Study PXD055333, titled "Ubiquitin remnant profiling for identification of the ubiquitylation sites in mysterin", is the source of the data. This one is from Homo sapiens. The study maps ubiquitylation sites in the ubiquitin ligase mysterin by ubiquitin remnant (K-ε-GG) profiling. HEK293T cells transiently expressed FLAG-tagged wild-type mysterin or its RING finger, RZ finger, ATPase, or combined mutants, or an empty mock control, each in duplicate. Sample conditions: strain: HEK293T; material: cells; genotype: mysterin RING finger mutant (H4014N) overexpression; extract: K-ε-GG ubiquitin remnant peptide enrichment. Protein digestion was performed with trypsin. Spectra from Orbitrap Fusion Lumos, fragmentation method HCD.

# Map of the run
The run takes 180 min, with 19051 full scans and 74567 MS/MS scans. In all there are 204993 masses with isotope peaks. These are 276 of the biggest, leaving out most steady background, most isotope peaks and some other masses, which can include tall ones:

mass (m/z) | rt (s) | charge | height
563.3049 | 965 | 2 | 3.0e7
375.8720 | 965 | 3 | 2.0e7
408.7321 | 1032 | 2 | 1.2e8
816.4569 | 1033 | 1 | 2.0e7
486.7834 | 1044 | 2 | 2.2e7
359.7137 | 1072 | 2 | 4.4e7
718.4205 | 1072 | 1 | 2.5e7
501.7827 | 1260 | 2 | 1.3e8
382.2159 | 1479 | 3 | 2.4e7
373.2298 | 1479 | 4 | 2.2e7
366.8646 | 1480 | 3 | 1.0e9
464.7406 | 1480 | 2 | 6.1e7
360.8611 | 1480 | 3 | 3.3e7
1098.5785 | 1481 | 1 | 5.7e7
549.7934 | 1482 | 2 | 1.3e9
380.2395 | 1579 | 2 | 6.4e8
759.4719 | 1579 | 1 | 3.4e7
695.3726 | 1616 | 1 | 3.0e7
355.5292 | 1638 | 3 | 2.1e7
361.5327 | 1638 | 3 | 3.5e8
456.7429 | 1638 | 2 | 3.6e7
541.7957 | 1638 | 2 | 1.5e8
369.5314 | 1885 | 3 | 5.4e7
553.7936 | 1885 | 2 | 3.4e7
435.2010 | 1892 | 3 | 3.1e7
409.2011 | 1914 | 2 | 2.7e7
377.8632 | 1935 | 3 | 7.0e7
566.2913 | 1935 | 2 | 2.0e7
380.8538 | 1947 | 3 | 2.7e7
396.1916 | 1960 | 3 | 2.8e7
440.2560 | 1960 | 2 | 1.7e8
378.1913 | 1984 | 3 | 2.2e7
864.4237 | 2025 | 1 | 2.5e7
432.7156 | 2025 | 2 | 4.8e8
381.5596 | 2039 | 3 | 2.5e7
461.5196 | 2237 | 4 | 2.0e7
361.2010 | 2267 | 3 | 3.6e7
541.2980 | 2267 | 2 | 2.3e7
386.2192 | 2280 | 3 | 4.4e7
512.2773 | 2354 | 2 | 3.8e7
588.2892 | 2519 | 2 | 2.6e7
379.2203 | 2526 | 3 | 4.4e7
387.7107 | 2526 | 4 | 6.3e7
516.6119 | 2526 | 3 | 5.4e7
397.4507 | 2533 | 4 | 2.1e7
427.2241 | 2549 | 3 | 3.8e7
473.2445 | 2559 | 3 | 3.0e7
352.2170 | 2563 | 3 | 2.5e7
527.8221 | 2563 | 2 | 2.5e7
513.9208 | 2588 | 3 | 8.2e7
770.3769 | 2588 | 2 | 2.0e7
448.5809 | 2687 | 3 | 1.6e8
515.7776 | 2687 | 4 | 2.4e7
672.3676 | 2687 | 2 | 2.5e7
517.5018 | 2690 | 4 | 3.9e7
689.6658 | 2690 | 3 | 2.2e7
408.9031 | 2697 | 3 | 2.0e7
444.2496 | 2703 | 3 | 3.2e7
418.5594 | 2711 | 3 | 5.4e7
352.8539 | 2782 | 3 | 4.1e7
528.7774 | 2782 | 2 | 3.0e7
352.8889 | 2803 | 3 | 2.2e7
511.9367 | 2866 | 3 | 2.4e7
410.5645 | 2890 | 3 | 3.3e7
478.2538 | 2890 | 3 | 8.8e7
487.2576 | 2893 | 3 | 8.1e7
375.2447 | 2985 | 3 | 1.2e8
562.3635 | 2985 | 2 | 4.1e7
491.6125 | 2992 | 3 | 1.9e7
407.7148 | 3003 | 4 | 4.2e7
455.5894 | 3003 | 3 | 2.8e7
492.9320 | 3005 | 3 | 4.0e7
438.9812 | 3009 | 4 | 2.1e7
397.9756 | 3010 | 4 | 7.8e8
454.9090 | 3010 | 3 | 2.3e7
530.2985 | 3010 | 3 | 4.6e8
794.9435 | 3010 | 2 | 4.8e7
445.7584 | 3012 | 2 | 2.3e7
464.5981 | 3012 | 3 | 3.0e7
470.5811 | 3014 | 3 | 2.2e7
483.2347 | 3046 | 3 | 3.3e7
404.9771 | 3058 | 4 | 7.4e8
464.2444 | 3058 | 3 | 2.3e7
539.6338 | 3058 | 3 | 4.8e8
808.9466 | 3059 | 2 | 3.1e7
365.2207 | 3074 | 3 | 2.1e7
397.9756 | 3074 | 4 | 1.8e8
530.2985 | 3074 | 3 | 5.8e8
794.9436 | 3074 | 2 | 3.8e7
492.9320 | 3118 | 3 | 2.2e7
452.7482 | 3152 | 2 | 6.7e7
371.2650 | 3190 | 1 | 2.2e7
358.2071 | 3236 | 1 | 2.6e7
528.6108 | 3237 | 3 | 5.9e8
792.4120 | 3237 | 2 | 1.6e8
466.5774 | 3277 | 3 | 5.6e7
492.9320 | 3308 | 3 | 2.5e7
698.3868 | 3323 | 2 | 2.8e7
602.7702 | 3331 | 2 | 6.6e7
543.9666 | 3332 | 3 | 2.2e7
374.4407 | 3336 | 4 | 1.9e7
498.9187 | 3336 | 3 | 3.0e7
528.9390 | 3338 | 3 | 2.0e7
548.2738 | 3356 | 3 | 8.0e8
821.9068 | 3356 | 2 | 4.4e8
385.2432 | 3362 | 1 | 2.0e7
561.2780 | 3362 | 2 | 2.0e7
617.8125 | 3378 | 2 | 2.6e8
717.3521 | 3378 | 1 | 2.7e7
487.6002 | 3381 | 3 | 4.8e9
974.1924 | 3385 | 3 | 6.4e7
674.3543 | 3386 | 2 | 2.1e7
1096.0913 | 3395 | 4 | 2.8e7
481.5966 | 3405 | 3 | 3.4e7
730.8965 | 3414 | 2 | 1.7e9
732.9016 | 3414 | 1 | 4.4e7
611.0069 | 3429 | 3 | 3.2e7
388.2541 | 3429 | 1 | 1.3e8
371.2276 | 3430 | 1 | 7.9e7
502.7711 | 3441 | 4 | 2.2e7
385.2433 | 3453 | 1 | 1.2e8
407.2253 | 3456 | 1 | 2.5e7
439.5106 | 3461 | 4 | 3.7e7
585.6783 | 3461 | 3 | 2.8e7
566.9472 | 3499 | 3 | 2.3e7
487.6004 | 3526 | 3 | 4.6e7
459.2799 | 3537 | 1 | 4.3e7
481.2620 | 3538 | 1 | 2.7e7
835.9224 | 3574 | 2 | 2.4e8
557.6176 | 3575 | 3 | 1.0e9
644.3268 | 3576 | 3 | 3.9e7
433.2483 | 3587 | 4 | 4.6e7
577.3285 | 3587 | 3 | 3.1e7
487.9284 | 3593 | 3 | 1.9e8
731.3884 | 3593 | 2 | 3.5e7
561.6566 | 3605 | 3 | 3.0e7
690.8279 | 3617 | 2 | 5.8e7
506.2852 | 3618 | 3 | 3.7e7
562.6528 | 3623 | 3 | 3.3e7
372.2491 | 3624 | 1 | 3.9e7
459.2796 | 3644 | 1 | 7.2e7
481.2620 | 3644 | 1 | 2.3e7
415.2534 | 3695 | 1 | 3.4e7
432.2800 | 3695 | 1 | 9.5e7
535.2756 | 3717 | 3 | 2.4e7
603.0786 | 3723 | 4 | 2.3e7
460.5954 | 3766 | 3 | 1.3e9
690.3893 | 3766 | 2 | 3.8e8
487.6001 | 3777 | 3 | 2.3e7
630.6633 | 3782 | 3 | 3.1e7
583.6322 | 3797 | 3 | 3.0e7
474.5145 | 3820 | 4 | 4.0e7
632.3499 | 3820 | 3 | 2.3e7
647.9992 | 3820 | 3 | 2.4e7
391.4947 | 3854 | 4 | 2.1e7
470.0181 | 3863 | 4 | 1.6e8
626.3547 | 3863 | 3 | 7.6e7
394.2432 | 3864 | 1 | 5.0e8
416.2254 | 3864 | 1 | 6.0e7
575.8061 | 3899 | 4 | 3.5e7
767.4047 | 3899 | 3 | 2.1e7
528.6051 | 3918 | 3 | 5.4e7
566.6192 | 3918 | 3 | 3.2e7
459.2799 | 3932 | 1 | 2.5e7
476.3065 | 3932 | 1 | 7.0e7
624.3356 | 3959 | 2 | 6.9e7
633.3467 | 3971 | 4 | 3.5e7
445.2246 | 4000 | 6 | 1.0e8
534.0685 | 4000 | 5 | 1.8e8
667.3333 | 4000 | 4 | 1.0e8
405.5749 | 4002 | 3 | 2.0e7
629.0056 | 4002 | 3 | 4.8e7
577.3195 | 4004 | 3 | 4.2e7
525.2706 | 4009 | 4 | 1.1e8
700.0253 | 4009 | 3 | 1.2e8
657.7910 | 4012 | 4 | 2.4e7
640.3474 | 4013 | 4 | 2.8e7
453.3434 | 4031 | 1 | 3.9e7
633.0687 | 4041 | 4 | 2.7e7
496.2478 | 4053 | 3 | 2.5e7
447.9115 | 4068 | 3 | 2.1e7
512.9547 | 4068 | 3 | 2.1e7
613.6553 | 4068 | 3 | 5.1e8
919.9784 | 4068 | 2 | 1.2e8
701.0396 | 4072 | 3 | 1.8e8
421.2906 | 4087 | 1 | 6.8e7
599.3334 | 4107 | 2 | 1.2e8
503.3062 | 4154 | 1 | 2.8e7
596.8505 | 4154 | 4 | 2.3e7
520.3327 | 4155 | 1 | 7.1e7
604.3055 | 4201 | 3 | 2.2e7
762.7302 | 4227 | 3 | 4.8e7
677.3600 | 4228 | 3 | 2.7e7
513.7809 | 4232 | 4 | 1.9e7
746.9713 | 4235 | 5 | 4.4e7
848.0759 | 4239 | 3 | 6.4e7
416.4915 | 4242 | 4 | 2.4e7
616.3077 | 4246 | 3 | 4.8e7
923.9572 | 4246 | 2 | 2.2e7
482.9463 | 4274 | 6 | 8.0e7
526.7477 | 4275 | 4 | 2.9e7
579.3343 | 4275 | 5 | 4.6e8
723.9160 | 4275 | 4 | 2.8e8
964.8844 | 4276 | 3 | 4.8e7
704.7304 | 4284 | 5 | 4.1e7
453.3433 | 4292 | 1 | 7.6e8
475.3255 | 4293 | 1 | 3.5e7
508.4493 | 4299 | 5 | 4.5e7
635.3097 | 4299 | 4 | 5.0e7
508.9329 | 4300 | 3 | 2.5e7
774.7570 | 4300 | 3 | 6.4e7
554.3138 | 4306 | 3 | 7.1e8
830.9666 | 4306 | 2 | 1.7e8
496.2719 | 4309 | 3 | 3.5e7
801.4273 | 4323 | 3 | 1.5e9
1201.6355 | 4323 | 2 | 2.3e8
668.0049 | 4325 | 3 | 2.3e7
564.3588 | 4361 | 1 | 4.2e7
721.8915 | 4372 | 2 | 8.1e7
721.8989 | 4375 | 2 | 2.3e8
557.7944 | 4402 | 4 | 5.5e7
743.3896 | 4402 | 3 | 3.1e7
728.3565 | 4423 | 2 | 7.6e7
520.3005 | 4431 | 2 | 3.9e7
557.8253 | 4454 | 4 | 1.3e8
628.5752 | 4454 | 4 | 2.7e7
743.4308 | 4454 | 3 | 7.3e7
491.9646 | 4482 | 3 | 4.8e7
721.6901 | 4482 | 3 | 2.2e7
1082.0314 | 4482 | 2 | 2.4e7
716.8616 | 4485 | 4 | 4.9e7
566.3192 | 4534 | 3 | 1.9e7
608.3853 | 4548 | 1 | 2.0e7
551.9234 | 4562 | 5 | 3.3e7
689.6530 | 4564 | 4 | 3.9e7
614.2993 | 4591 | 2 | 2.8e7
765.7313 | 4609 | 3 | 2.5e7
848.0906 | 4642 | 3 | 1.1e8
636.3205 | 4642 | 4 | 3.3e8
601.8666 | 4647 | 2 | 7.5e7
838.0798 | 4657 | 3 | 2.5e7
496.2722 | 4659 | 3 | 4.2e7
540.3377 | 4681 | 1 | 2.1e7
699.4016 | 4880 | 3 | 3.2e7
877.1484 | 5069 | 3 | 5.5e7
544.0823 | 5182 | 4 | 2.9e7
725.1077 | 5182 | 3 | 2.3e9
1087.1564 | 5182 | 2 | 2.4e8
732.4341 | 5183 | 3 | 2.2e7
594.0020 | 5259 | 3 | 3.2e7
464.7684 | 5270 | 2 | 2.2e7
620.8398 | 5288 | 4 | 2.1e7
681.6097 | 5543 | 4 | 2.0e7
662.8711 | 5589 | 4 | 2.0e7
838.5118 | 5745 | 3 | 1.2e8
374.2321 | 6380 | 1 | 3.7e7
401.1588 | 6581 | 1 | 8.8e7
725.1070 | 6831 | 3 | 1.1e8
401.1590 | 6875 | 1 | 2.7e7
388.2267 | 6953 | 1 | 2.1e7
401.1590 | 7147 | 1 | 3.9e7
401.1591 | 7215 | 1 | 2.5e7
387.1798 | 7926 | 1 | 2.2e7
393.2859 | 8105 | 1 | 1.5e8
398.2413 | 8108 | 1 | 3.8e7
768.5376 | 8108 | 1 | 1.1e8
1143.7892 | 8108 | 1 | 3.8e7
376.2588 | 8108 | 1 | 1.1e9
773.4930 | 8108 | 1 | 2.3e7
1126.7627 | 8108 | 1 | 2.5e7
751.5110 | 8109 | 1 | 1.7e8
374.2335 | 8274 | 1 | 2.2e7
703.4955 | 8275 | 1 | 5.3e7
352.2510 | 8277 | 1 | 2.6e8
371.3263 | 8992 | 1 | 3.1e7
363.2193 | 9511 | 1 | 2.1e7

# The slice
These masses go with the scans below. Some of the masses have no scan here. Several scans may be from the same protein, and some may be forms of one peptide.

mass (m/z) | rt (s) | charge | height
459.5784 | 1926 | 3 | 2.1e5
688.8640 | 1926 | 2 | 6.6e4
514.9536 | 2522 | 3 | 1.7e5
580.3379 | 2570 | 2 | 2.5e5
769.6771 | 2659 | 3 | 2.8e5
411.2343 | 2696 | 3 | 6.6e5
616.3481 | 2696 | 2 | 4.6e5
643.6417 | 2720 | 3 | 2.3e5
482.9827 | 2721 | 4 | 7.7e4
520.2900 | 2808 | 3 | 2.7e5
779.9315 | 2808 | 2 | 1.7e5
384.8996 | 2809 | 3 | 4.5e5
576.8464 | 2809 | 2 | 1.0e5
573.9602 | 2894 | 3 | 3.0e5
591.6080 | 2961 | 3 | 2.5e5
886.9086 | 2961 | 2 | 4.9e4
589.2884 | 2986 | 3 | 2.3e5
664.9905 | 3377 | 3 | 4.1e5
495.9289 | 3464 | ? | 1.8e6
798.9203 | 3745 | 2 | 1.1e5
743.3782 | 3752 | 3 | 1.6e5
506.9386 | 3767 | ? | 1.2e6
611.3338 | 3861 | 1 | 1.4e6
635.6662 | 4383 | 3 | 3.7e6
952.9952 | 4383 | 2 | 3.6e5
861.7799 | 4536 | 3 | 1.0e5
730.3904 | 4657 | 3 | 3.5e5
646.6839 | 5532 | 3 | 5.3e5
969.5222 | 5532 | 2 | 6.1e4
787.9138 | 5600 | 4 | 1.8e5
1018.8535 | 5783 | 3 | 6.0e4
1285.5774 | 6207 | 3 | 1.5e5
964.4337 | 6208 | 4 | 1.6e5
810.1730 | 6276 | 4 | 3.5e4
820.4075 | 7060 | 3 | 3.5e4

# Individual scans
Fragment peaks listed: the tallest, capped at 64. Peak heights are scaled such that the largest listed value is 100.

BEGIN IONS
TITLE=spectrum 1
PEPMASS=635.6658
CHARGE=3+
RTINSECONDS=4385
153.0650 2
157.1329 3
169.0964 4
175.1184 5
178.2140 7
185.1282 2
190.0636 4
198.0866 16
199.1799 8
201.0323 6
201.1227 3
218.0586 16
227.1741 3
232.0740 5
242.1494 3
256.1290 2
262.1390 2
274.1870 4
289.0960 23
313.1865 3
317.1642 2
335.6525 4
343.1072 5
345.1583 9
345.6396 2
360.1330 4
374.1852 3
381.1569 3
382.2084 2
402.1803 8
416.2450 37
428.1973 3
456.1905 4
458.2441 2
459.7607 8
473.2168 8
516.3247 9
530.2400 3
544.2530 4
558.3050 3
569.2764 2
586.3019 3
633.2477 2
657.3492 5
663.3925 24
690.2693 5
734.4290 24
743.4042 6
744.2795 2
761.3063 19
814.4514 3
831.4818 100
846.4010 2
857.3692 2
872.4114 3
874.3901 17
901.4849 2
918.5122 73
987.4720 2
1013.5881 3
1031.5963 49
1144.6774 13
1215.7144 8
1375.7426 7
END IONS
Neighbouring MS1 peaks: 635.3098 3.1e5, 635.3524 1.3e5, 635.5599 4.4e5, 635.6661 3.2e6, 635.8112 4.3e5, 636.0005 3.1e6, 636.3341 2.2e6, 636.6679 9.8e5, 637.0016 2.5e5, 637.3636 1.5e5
Assignments: 175.1184 -> y_1+ +R, 274.1870 -> y_2+ +V, 516.3247 -> y_3+ +K[GG], 663.3925 -> y_4+ +F, 734.4290 -> y_5+ +A, 831.4818 -> y_6+ +P, 416.2450 -> y_6++, 918.5122 -> y_7+ +S, 459.7607 -> y_7++, 1031.5963 -> y_8+ +L, 1144.6774 -> y_9+ +I, 1215.7144 -> y_10+ +A, 1375.7426 -> y_11+ +C[Carbamidomethyl], 218.0586 -> b_2+ +GC[Carbamidomethyl], 289.0960 -> b_3+ +A, 402.1803 -> b_4+ +L, 530.2400 -> b_5+ +Q, 690.2693 -> b_6+ +C[Carbamidomethyl], 761.3063 -> b_7+ +A, 874.3901 -> b_8+ +I, 987.4720 -> b_9+ +L, 814.4514 -> y_6-NH3+, 901.4849 -> y_7-NH3+, 1013.5881 -> y_8-H2O+, 743.4042 -> y_12-H2O++, 744.2795 -> b_7-NH3+, 857.3692 -> b_8-NH3+, 190.0636 -> a_2+, 374.1852 -> a_4+, 157.1329 -> internal-AL-CO, 169.0964 -> internal-PA, 185.1282 -> internal-AL, 199.1799 -> internal-IL-CO, 201.1227 -> internal-LS, 227.1741 -> internal-IL, 232.0740 -> internal-C[Carbamidomethyl]A, 242.1494 -> internal-LQ, 256.1290 -> internal-SPA, 313.1865 -> internal-ALQ, 345.1583 -> internal-C[Carbamidomethyl]AL, 360.1330 -> internal-QC[Carbamidomethyl]A, 458.2441 -> internal-C[Carbamidomethyl]AIL, 473.2168 -> internal-C[Carbamidomethyl]ALQ, 558.3050 -> internal-PAFK[GG]
ID: GC[Carbamidomethyl]ALQC[Carbamidomethyl]AILSPAFK[GG]VR (confident, 99%)
Source protein: Heat shock 70 kDa protein 4 (HSPA4, P34932) (or a close relative)

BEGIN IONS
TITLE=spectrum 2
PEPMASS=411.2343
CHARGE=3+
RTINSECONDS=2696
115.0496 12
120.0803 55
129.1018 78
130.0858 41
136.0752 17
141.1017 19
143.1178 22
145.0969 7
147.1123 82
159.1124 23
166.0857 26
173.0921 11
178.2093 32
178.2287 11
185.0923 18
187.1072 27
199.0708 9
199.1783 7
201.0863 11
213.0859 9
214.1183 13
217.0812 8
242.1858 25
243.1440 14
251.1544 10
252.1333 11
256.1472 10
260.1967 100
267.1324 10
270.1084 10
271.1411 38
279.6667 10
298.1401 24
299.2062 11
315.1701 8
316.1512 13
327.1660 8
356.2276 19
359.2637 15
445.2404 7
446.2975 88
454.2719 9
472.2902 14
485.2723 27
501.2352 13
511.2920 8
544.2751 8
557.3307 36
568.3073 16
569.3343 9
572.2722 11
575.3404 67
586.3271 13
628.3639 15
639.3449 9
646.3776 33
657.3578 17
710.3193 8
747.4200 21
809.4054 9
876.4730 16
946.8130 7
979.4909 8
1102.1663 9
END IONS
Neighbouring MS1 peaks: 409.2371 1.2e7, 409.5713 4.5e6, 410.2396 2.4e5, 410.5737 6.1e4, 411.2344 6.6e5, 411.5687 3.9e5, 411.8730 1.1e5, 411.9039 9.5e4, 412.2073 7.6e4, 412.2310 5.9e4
Assignments: 147.1123 -> y_1+ +K, 260.1967 -> y_2+ +L, 359.2637 -> y_3+ +V, 446.2975 -> y_4+ +S, 575.3404 -> y_5+ +E, 646.3776 -> y_6+ +A, 747.4200 -> y_7+ +T, 876.4730 -> y_8+ +E, 356.2276 -> b_2+ +LK[GG], 485.2723 -> b_3+ +E, 243.1440 -> b_3++, 586.3271 -> b_4+ +T, 657.3578 -> b_5+ +A, 129.1018 -> y_1-H2O+, 130.0858 -> y_1-NH3+, 242.1858 -> y_2-H2O+, 557.3307 -> y_5-H2O+, 628.3639 -> y_6-H2O+, 568.3073 -> b_4-H2O+, 639.3449 -> b_5-H2O+, 145.0969 -> internal-TA-CO, 159.1124 -> internal-SV-CO, 173.0921 -> internal-TA, 187.1072 -> internal-SV, 199.0708 -> internal-ES-H2O, 201.0863 -> internal-AE, 217.0812 -> internal-ES, 298.1401 -> internal-ESV-H2O, 316.1512 -> internal-ESV, 544.2751 -> internal-K[GG]ETA
ID: LK[GG]ETAESVLK (confident, 99%)
Source protein: Heat shock 70 kDa protein 4 (HSPA4, P34932)

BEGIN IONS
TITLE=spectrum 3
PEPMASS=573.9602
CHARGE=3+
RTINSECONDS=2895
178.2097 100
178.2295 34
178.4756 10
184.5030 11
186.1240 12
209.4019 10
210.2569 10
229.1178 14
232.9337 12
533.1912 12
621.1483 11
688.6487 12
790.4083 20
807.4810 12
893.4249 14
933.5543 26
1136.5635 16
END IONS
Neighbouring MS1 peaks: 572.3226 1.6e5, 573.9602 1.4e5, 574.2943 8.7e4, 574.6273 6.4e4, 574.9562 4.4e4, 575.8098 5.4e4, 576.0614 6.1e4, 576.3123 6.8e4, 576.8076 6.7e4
Assignments: 790.4083 -> y_6+, 1136.5635 -> y_9+ +AFQ, 229.1178 -> b_2+ +LD
ID: LDNQLAFQQK[GG]DASK (tentative, 55%)
Source protein: Progesterone-induced-blocking factor 1 (PIBF1, Q8WXW3), if the peptide is right

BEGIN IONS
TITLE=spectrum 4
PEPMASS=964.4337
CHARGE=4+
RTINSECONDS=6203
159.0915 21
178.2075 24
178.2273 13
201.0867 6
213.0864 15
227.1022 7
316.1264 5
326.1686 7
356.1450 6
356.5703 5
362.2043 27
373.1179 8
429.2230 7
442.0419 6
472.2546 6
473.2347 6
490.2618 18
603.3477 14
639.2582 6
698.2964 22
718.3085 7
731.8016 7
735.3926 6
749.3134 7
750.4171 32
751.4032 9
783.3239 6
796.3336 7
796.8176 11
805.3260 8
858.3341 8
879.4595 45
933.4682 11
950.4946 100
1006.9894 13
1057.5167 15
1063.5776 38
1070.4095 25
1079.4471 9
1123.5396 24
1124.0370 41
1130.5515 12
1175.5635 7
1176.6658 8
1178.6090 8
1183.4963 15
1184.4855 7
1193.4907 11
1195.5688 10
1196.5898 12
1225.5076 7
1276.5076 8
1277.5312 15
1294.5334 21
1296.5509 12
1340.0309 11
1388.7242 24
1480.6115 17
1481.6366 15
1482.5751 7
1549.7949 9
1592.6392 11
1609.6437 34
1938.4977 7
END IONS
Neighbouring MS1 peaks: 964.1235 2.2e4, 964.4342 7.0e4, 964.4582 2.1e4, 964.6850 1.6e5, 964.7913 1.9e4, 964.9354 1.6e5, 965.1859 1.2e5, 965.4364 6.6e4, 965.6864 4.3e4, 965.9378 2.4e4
Assignments: 362.2043 -> y_3+ +SQK, 490.2618 -> y_4+ +Q, 603.3477 -> y_5+ +L, 750.4171 -> y_6+ +F, 879.4595 -> y_7+ +E, 950.4946 -> y_8+ +A, 1063.5776 -> y_9+ +I, 1176.6658 -> y_10+ +L, 1388.7242 -> y_12+ +PD, 1123.5396 -> y_19++, 429.2230 -> b_2+ +WK[GG], 1079.4471 -> b_8+, 1193.4907 -> b_9+ +N, 1294.5334 -> b_10+ +T, 1480.6115 -> b_11+ +W, 1609.6437 -> b_12+ +E, 805.3260 -> b_12++, 1340.0309 -> b_21++, 472.2546 -> y_4-H2O+, 473.2347 -> y_4-NH3+, 933.4682 -> y_8-NH3+, 1276.5076 -> b_10-H2O+, 639.2582 -> b_10-NH3++, 731.8016 -> b_11-H2O++, 1592.6392 -> b_12-NH3+, 796.3336 -> b_12-H2O++, 796.8176 -> b_12-NH3++, 201.0867 -> internal-AE, 213.0864 -> internal-PD, 227.1022 -> internal-EP, 316.1264 -> internal-WE, 326.1686 -> internal-PDL, 356.1450 -> internal-EPE, 373.1179 -> internal-DC[Carbamidomethyl]P, 698.2964 -> internal-PEENLD, 159.0915 -> imm. W, 1124.0370 -> y_19++ 13C
ID: WK[GG]GFSDEDNTWEPEENLDC[Carbamidomethyl]PDLIAEFLQSQK (confident, 99%)
Source protein: Chromobox protein homolog 1 (CBX1, P83916)

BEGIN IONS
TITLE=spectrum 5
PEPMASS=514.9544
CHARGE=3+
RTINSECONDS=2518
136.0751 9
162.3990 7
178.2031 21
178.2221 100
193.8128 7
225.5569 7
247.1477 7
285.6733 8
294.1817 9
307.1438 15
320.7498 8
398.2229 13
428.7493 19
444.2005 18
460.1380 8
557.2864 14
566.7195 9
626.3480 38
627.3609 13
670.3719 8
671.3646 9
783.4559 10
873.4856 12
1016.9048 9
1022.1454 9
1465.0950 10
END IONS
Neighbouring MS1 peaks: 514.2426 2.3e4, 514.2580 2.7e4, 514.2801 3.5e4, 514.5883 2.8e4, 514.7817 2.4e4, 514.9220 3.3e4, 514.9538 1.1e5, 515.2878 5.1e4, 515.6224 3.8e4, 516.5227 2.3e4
Assignments: 307.1438 -> y_2+ +C[Carbamidomethyl]K, 444.2005 -> y_3+ +H, 557.2864 -> y_4+ +I, 670.3719 -> y_5+ +I, 783.4559 -> y_6+ +L, 626.3480 -> y_9++ +PEK[GG], 873.4856 -> b_6+, 136.0751 -> imm. Y
ID: KYPEK[GG]LIIHC[Carbamidomethyl]K (confident, 98%)
Source protein: Myotubularin-related protein 12 (MTMR12, Q9C0I1)

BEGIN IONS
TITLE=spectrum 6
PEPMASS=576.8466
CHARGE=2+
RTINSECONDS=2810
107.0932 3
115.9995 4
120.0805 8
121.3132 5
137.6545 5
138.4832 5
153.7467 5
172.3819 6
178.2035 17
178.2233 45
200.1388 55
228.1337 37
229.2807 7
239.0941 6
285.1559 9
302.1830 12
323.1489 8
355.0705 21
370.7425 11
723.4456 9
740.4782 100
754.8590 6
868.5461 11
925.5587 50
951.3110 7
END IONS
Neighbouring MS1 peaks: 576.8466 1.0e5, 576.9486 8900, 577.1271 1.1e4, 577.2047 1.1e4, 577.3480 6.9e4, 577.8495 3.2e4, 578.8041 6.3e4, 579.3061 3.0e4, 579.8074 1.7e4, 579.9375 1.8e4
Assignments: 740.4782 -> y_5+, 370.7425 -> y_5++, 925.5587 -> y_7+ +GQ, 228.1337 -> b_2+ +NL, 285.1559 -> b_3+ +G, 723.4456 -> y_5-NH3+, 200.1388 -> a_2+
ID: NLGQPIK[GG]IR (fairly confident, 90%)
Source protein: Heat shock 70 kDa protein 4 (HSPA4, P34932)

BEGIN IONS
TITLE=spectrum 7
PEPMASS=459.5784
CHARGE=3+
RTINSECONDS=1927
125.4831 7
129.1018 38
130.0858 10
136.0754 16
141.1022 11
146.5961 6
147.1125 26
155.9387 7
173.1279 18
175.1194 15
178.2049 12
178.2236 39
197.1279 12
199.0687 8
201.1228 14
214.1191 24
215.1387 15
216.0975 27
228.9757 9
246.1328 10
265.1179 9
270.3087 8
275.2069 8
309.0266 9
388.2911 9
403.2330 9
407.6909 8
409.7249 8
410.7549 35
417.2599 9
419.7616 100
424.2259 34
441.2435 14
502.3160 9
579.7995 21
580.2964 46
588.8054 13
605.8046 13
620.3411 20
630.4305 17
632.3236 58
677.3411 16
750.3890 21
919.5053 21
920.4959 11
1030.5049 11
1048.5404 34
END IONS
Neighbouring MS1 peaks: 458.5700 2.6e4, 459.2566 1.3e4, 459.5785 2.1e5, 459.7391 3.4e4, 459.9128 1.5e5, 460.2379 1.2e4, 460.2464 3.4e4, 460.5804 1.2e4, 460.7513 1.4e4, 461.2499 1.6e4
Assignments: 147.1125 -> y_1+ +K, 275.2069 -> y_2+ +K, 388.2911 -> y_3+ +L, 630.4305 -> y_4+ +K[GG], 919.5053 -> y_6+ +C[Carbamidomethyl]E, 1048.5404 -> y_7+ +E, 588.8054 -> y_8++ +Q, 632.3236 -> y_9++ +S, 201.1228 -> b_2+ +LS, 129.1018 -> y_1-H2O+, 130.0858 -> y_1-NH3+, 579.7995 -> y_8-H2O++, 580.2964 -> y_8-NH3++, 173.1279 -> a_2+
ID: LSQEC[Carbamidomethyl]EK[GG]LKK (confident, 99%)
Source protein: Heat shock 70 kDa protein 4 (HSPA4, P34932)

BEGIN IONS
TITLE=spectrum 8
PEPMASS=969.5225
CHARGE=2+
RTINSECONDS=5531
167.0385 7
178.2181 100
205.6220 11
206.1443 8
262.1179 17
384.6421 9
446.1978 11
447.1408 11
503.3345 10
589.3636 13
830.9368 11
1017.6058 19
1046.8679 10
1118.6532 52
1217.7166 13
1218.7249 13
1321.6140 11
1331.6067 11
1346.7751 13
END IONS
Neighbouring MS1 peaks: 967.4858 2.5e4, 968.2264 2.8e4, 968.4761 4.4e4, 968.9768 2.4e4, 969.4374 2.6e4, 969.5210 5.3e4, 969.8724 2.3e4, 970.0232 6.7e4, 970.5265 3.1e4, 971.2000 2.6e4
Assignments: 589.3636 -> y_4+, 1017.6058 -> y_8+, 1118.6532 -> y_9+ +T, 1217.7166 -> y_10+ +V, 262.1179 -> b_2+ +NF, 446.1978 -> b_4-H2O+, 1218.7249 -> y_10+ 13C
ID: NFTTEQVTAMLLSK[GG]LK (fairly confident, 85%)
Source protein: Heat shock 70 kDa protein 4 (HSPA4, P34932)

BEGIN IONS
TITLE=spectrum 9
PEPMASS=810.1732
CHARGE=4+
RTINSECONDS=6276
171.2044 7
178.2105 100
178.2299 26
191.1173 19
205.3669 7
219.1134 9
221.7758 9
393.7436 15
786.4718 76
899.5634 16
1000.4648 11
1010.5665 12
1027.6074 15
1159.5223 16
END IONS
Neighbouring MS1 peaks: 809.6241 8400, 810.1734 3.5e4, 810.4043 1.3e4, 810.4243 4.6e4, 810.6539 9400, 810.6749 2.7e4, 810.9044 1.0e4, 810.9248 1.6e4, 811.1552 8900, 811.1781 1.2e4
Assignments: 786.4718 -> y_8+, 393.7436 -> y_8++, 899.5634 -> y_9+ +L, 1027.6074 -> y_10+ +Q, 219.1134 -> b_2+ +AF, 191.1173 -> a_2+
ID: AFSDPFVEAEK[GG]SNLAYDIVQLPTGLTGIK (tentative, 60%)
Source protein: Heat shock 70 kDa protein 4 (HSPA4, P34932), if the peptide is right

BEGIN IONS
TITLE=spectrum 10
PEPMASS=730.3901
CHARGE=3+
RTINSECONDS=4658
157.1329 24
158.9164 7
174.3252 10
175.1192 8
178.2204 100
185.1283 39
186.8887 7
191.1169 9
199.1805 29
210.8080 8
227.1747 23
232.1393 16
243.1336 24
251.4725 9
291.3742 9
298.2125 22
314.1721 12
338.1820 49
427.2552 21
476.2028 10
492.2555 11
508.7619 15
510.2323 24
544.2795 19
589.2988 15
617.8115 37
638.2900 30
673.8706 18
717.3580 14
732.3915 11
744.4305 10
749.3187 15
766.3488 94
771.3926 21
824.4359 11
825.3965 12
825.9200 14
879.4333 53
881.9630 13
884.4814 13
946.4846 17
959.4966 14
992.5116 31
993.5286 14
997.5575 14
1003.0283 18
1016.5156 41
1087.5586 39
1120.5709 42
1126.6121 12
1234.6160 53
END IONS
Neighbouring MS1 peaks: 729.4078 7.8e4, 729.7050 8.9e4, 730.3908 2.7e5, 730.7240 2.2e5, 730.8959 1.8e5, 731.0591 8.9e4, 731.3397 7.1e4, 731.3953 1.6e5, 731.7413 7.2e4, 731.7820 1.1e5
Assignments: 175.1192 -> y_1+ +R, 338.1820 -> y_2+ +Y, 510.2323 -> y_4+ +GD, 638.2900 -> y_5+ +Q, 766.3488 -> y_6+ +Q, 879.4333 -> y_7+ +I, 992.5116 -> y_8+ +L, 1120.5709 -> y_9+ +Q, 732.3915 -> y_11++ +TK[GG], 881.9630 -> y_14++ +LAD, 946.4846 -> y_15++ +E, 1003.0283 -> y_16++ +L, 185.1283 -> b_2+ +LA, 298.2125 -> b_3+ +L, 427.2552 -> b_4+ +E, 749.3187 -> y_6-NH3+, 157.1329 -> a_2+, 199.1805 -> internal-LI-CO, 227.1747 -> internal-LI, 243.1336 -> internal-LE, 314.1721 -> internal-ALE
ID: LALELADTK[GG]QLIQQGDYR (confident, 99%)
Source protein: Progesterone-induced-blocking factor 1 (PIBF1, Q8WXW3)

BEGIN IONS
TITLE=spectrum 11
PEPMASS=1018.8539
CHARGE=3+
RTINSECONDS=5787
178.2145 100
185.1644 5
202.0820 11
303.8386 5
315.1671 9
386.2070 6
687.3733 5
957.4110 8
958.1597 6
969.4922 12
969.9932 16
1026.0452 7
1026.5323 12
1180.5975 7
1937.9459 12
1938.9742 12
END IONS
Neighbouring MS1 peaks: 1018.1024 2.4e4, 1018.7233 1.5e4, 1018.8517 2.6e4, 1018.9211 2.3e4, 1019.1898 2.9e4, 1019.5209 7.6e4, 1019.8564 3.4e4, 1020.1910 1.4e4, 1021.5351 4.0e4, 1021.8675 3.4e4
Assignments: 957.4110 -> y_7+, 1937.9459 -> y_16+, 969.4922 -> y_16++, 1026.0452 -> y_17++ +L, 202.0820 -> b_2+ +SN, 315.1671 -> b_3+ +L, 386.2070 -> b_4+ +A, 969.9932 -> y_16++ 13C
ID: SNLAYDIVQLPTGLTGIK[GG]VTYMEEER (tentative, 60%)
Source protein: Heat shock 70 kDa protein 4 (HSPA4, P34932), if the peptide is right

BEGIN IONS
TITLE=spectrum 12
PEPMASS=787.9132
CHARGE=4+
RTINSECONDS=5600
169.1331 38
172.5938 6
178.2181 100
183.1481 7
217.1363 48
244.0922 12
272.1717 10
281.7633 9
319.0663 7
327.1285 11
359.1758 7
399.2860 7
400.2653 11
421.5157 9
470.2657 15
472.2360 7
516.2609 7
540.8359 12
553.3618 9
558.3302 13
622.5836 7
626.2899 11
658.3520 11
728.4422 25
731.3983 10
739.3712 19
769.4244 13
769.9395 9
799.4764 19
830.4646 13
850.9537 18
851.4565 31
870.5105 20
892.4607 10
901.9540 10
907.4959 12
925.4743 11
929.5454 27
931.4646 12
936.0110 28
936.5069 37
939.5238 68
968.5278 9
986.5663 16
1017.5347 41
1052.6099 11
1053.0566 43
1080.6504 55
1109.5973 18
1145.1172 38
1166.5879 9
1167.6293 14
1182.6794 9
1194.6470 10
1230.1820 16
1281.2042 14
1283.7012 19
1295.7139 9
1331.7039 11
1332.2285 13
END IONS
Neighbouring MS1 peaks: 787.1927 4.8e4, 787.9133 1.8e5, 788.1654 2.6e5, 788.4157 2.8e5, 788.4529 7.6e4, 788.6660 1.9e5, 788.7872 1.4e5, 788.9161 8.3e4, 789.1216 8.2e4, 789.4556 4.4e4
Assignments: 272.1717 -> y_2+ +PR, 400.2653 -> y_3+ +K, 658.3520 -> y_5+ +EE, 939.5238 -> y_8+ +PAL, 470.2657 -> y_8++, 1052.6099 -> y_9+ +L, 1167.6293 -> y_10+ +D, 1295.7139 -> y_11+ +Q, 769.4244 -> y_12++ +K[GG], 850.9537 -> y_13++ +Y, 907.4959 -> y_14++ +I, 936.0110 -> y_15++ +G, 1017.5347 -> y_16++ +Y, 1053.0566 -> y_17++ +A, 1109.5973 -> y_18++ +L, 1145.1172 -> y_19++ +A, 1194.6470 -> y_20++ +V, 1230.1820 -> y_21++ +A, 359.1758 -> b_3+ +LMN, 931.4646 -> b_9+, 217.1363 -> a_2+, 244.0922 -> internal-NE, 851.4565 -> y_13++ 13C, 936.5069 -> y_15++ 13C
ID: LMNETTAVALAYGIYK[GG]QDLPALEEKPR (confident, 99%)
Source protein: Heat shock 70 kDa protein 4 (HSPA4, P34932)

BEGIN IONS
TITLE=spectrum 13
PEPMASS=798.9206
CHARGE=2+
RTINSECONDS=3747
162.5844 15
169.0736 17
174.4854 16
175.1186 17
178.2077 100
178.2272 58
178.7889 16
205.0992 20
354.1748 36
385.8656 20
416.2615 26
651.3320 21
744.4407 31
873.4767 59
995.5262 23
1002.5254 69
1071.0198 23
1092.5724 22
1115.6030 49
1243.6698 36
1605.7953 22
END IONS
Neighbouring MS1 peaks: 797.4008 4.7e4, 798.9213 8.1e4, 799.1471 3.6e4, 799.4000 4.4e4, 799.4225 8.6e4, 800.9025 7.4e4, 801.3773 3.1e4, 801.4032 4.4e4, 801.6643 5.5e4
Assignments: 175.1186 -> y_1+ +R, 416.2615 -> y_3+ +QL, 744.4407 -> y_6+ +TNL, 873.4767 -> y_7+ +E, 1002.5254 -> y_8+ +E, 1115.6030 -> y_9+ +L, 1243.6698 -> y_10+ +Q, 354.1748 -> b_2+ +[Gln->pyro-Glu]-QK[GG]
ID: [Gln->pyro-Glu]-QK[GG]QLEETNLQLR (confident, 99%)
Source protein: Progesterone-induced-blocking factor 1 (PIBF1, Q8WXW3)

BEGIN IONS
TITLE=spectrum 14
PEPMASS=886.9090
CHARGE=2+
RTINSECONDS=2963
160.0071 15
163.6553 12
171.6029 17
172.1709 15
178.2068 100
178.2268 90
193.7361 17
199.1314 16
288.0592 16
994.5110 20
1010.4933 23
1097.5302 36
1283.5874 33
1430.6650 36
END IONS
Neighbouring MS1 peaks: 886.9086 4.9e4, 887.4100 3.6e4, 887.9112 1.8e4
Assignments: 1010.4933 -> y_7+, 1097.5302 -> y_8+ +S, 1283.5874 -> y_10+ +GE, 1430.6650 -> y_11+ +F
ID: VNEFGESYEEK[GG]ATR (fairly confident, 90%)
Source protein: Lipid scramblase CLPTM1L (CLPTM1L, Q96KA5)

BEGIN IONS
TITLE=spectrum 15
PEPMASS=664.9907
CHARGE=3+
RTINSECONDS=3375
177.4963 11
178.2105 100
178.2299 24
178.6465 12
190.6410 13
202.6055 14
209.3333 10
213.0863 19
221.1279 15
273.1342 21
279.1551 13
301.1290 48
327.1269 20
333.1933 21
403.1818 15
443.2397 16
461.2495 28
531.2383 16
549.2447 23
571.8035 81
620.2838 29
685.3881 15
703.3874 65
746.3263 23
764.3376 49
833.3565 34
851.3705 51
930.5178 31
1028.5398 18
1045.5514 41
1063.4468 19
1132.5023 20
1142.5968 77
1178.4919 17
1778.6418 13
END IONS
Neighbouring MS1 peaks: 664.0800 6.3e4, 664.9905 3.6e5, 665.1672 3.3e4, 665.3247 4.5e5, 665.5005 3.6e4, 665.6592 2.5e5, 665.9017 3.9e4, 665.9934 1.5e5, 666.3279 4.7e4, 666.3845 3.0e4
Assignments: 333.1933 -> y_2+ +WK, 461.2495 -> y_3+ +Q, 703.3874 -> y_4+ +K[GG], 930.5178 -> y_6+ +NI, 1045.5514 -> y_7+ +D, 1142.5968 -> y_8+ +P, 571.8035 -> y_8++, 301.1290 -> b_2+ +HY, 549.2447 -> b_4+ +TF, 620.2838 -> b_5+ +A, 764.3376 -> b_7+ +SG, 851.3705 -> b_8+ +S, 1063.4468 -> b_10+ +PD, 443.2397 -> y_3-H2O+, 531.2383 -> b_4-H2O+, 746.3263 -> b_7-H2O+, 833.3565 -> b_8-H2O+, 273.1342 -> a_2+, 213.0863 -> internal-PD
ID: HYTFASGSPDNIK[GG]QWK (confident, 99%)
Source protein: Pleiotropic regulator 1 (PLRG1, O43660)

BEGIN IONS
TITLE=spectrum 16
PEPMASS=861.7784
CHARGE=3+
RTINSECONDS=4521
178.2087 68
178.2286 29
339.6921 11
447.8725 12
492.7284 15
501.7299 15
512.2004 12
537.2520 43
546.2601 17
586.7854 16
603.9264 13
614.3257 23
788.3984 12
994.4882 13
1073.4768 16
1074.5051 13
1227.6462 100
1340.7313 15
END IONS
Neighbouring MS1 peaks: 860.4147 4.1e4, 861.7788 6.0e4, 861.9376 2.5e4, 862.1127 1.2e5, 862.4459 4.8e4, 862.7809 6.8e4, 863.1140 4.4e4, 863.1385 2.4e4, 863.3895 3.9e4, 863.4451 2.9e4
Assignments: 546.2601 -> y_5+, 788.3984 -> y_6+ +K[GG], 1227.6462 -> y_10+, 614.3257 -> y_10++, 1340.7313 -> y_11+ +L, 1073.4768 -> b_11+
ID: MPSESAAQSLAVALPLQTK[GG]ADANR (tentative, 60%)
Source protein: Pleiotropic regulator 1 (PLRG1, O43660), if the peptide is right

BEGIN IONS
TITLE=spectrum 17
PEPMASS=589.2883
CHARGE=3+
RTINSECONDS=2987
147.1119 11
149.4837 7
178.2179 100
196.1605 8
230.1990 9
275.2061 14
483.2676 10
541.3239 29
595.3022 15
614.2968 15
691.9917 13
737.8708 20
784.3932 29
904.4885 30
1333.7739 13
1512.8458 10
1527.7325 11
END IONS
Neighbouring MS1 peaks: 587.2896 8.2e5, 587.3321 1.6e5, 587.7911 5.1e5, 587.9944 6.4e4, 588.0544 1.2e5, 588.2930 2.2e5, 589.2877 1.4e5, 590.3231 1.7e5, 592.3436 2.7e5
Assignments: 147.1119 -> y_1+ +K, 614.2968 -> y_5+, 784.3932 -> y_7+ +GI, 595.3022 -> y_9++ +YK[GG], 737.8708 -> y_12++ +GEV
ID: GSFGEVYK[GG]GIDNHTK (fairly confident, 90%)
Source protein: Serine/threonine-protein kinase 25 (STK25, O00506)

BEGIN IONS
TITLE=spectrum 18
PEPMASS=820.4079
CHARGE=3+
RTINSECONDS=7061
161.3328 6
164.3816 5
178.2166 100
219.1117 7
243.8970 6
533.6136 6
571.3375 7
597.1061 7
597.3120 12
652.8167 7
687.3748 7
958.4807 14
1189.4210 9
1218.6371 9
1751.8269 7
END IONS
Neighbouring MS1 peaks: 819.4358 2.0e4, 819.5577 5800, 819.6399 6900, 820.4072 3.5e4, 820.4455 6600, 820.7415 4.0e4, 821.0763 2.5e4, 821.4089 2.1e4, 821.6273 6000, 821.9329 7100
Assignments: 597.3120 -> y_5+, 958.4807 -> y_8+ +ITM[Oxidation], 1218.6371 -> y_10+ +FI, 219.1117 -> b_2+ +AF
ID: AFNTFIDDVFAFIITM[Oxidation]PTSHR (tentative, 60%)
Source protein: Lipid scramblase CLPTM1L (CLPTM1L, Q96KA5), if the peptide is right

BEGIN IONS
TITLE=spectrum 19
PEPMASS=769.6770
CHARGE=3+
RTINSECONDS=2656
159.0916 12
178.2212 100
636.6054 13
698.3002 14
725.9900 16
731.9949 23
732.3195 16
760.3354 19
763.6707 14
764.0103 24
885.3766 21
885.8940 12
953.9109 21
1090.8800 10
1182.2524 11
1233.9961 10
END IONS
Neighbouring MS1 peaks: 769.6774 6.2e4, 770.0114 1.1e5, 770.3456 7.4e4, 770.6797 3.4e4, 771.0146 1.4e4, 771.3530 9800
Assignments: 760.3354 -> y_12++, 885.3766 -> y_14++ +SY, 953.9109 -> y_15++ +H, 698.3002 -> y_16+++ +W, 763.6707 -> parent-H2O+++, 764.0103 -> parent-NH3+++, 159.0916 -> imm. W
ID: LTWHSYPSEDDDKKDDK[GG]N (doubtful, 25%); else LTWHSYPSEDDDK[GG]KDDKN (doubtful, 15%); else LTWHSYPSEDDDKK[GG]DDKN (doubtful, 15%)
Too few site-determining ions to place the modification firmly.
Source protein: Chromobox protein homolog 1 (CBX1, P83916), if the peptide is right

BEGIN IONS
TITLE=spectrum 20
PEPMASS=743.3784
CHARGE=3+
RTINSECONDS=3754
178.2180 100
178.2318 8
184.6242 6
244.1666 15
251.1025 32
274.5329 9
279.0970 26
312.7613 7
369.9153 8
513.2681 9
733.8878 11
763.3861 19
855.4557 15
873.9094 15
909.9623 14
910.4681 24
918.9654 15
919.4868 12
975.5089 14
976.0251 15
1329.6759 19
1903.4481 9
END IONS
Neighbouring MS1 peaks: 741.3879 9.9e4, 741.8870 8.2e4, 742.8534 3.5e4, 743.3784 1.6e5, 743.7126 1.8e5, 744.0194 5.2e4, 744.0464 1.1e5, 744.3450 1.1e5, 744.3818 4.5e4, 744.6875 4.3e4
Assignments: 763.3861 -> y_7+, 1329.6759 -> y_12+, 733.8878 -> y_13++ +H, 918.9654 -> y_15++ +QK[GG], 975.5089 -> y_16++ +I, 279.0970 -> b_2+ +DY, 909.9623 -> y_15-H2O++, 910.4681 -> y_15-NH3++, 251.1025 -> a_2+
ID: DYIQK[GG]HPELNISEEGITK (fairly confident, 90%)
Source protein: Nucleolar transcription factor 1 (UBTF, P17480)

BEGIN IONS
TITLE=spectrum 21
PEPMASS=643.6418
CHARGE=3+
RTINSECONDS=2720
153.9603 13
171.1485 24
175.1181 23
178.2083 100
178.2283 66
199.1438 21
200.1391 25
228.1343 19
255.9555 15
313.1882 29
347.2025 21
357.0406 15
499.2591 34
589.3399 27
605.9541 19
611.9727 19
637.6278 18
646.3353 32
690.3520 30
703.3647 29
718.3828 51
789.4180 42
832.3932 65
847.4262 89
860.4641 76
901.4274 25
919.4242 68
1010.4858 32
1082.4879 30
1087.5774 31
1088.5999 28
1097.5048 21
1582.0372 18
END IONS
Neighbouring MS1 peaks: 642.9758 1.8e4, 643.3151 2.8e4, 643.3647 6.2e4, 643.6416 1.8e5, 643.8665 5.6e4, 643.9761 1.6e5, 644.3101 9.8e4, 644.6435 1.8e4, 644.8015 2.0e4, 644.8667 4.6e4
Assignments: 175.1181 -> y_1+ +R, 347.2025 -> y_3+ +AT, 589.3399 -> y_4+ +K[GG], 718.3828 -> y_5+ +E, 847.4262 -> y_6+ +E, 1010.4858 -> y_7+ +Y, 499.2591 -> b_4+, 646.3353 -> b_5+ +F, 832.3932 -> b_7+ +GE, 919.4242 -> b_8+ +S, 1082.4879 -> b_9+ +Y
ID: RVNEFGESYEEK[GG]ATR (confident, 99%)
Source protein: Lipid scramblase CLPTM1L (CLPTM1L, Q96KA5)

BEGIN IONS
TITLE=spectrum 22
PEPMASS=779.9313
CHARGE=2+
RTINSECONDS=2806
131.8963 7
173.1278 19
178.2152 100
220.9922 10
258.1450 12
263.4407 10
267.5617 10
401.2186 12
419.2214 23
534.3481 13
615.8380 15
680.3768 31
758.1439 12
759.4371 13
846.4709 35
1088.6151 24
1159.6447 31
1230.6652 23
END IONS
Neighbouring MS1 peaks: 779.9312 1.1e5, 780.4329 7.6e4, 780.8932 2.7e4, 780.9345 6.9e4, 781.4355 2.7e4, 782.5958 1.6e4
Assignments: 419.2214 -> y_4+, 759.4371 -> y_7+ +QVI, 846.4709 -> y_8+ +S, 1088.6151 -> y_9+ +K[GG], 1159.6447 -> y_10+ +A, 1230.6652 -> y_11+ +A, 615.8380 -> y_11++, 258.1450 -> b_3+ +SIG, 401.2186 -> y_4-H2O+, 173.1278 -> a_2+
ID: SIGAAAK[GG]SQVISNAK (confident, 99%)
Source protein: Heat shock 70 kDa protein 4 (HSPA4, P34932)

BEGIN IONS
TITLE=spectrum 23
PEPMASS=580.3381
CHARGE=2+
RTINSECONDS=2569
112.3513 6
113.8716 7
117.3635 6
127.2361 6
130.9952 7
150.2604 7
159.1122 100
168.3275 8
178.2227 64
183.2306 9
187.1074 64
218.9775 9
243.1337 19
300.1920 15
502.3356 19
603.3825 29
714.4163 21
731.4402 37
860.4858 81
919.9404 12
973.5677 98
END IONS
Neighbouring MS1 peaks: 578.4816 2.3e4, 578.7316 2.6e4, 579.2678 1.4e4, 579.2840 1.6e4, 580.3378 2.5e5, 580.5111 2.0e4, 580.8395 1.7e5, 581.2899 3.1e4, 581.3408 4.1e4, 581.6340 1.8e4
Assignments: 502.3356 -> y_3+ +K[GG]LK, 603.3825 -> y_4+ +T, 731.4402 -> y_5+ +Q, 860.4858 -> y_6+ +E, 973.5677 -> y_7+ +L, 187.1074 -> b_2+ +SV, 300.1920 -> b_3+ +L, 714.4163 -> y_5-NH3+, 159.1122 -> a_2+, 243.1337 -> internal-LE
ID: SVLEQTK[GG]LK (leaning, 65%); else SVLEQTKLK[GG] (doubtful, 30%)
Too few site-determining ions to place the modification firmly.
Source protein: Heat shock 70 kDa protein 4 (HSPA4, P34932)

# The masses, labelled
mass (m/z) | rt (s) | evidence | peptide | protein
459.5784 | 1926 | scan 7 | LSQEC[Carbamidomethyl]EK[GG]LKK | HSPA4
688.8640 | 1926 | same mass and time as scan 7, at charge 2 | LSQEC[Carbamidomethyl]EK[GG]LKK | HSPA4
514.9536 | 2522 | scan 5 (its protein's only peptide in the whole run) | KYPEK[GG]LIIHC[Carbamidomethyl]K | MTMR12 (rests on one peptide)
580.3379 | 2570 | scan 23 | SVLEQTK[GG]LK (site uncertain) | HSPA4
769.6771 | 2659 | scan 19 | LTWHSYPSEDDDKKDDK[GG]N (only a guess) | CBX1, if the peptide is right
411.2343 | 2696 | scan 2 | LK[GG]ETAESVLK | HSPA4
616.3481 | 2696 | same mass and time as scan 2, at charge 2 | LK[GG]ETAESVLK | HSPA4
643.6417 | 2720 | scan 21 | RVNEFGESYEEK[GG]ATR | CLPTM1L
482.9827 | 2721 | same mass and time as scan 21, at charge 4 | RVNEFGESYEEK[GG]ATR | CLPTM1L
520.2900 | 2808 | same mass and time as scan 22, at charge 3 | SIGAAAK[GG]SQVISNAK | HSPA4
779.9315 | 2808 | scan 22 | SIGAAAK[GG]SQVISNAK | HSPA4
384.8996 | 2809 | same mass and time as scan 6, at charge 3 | NLGQPIK[GG]IR | HSPA4
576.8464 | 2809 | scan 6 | NLGQPIK[GG]IR | HSPA4
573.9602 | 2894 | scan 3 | LDNQLAFQQK[GG]DASK (uncertain) | PIBF1, if the peptide is right
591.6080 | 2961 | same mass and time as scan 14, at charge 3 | VNEFGESYEEK[GG]ATR | CLPTM1L
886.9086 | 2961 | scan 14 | VNEFGESYEEK[GG]ATR | CLPTM1L
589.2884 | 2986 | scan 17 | GSFGEVYK[GG]GIDNHTK | STK25
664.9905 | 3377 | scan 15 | HYTFASGSPDNIK[GG]QWK | PLRG1
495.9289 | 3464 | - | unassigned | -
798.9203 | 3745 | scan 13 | [Gln->pyro-Glu]-QK[GG]QLEETNLQLR | PIBF1
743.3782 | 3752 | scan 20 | DYIQK[GG]HPELNISEEGITK | UBTF
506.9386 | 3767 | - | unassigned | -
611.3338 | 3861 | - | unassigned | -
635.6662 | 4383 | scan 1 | GC[Carbamidomethyl]ALQC[Carbamidomethyl]AILSPAFK[GG]VR | HSPA4 (or a close relative)
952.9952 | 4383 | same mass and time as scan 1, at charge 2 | GC[Carbamidomethyl]ALQC[Carbamidomethyl]AILSPAFK[GG]VR | HSPA4 (or a close relative)
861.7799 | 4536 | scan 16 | MPSESAAQSLAVALPLQTK[GG]ADANR (uncertain) | PLRG1, if the peptide is right
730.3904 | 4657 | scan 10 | LALELADTK[GG]QLIQQGDYR | PIBF1
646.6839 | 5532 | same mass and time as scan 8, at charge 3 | NFTTEQVTAMLLSK[GG]LK | HSPA4
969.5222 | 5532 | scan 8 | NFTTEQVTAMLLSK[GG]LK | HSPA4
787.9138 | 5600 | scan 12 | LMNETTAVALAYGIYK[GG]QDLPALEEKPR | HSPA4
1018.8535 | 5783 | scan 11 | SNLAYDIVQLPTGLTGIK[GG]VTYMEEER (uncertain) | HSPA4, if the peptide is right
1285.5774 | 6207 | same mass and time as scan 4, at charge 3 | WK[GG]GFSDEDNTWEPEENLDC[Carbamidomethyl]PDLIAEFLQSQK | CBX1
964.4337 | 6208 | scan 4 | WK[GG]GFSDEDNTWEPEENLDC[Carbamidomethyl]PDLIAEFLQSQK | CBX1
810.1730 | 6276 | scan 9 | AFSDPFVEAEK[GG]SNLAYDIVQLPTGLTGIK (uncertain) | HSPA4, if the peptide is right
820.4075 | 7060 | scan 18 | AFNTFIDDVFAFIITM[Oxidation]PTSHR (uncertain) | CLPTM1L, if the peptide is right

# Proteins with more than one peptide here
- Scans 1, 2, 6, 7, 8, 12, 22 and 23: 8 peptides of Heat shock 70 kDa protein 4 (HSPA4, P34932). These scans cover residues 47-61, 111-134, 170-196, 266-275, 323-331, 375-390 and 680-688 of its 840 residues. 1 of the peptides could also come from a close relative. Scans 9 and 11 may belong here too.
- Scans 10 and 13: 2 peptides of Progesterone-induced-blocking factor 1 (PIBF1, Q8WXW3). These scans cover residues 135-146 and 243-260 of its 757 residues. Scan 3 may belong here too.
- Scans 14 and 21: 2 peptides of Lipid scramblase CLPTM1L (CLPTM1L, Q96KA5). These scans cover residues 519-533 of its 538 residues. Scan 18 may belong here too.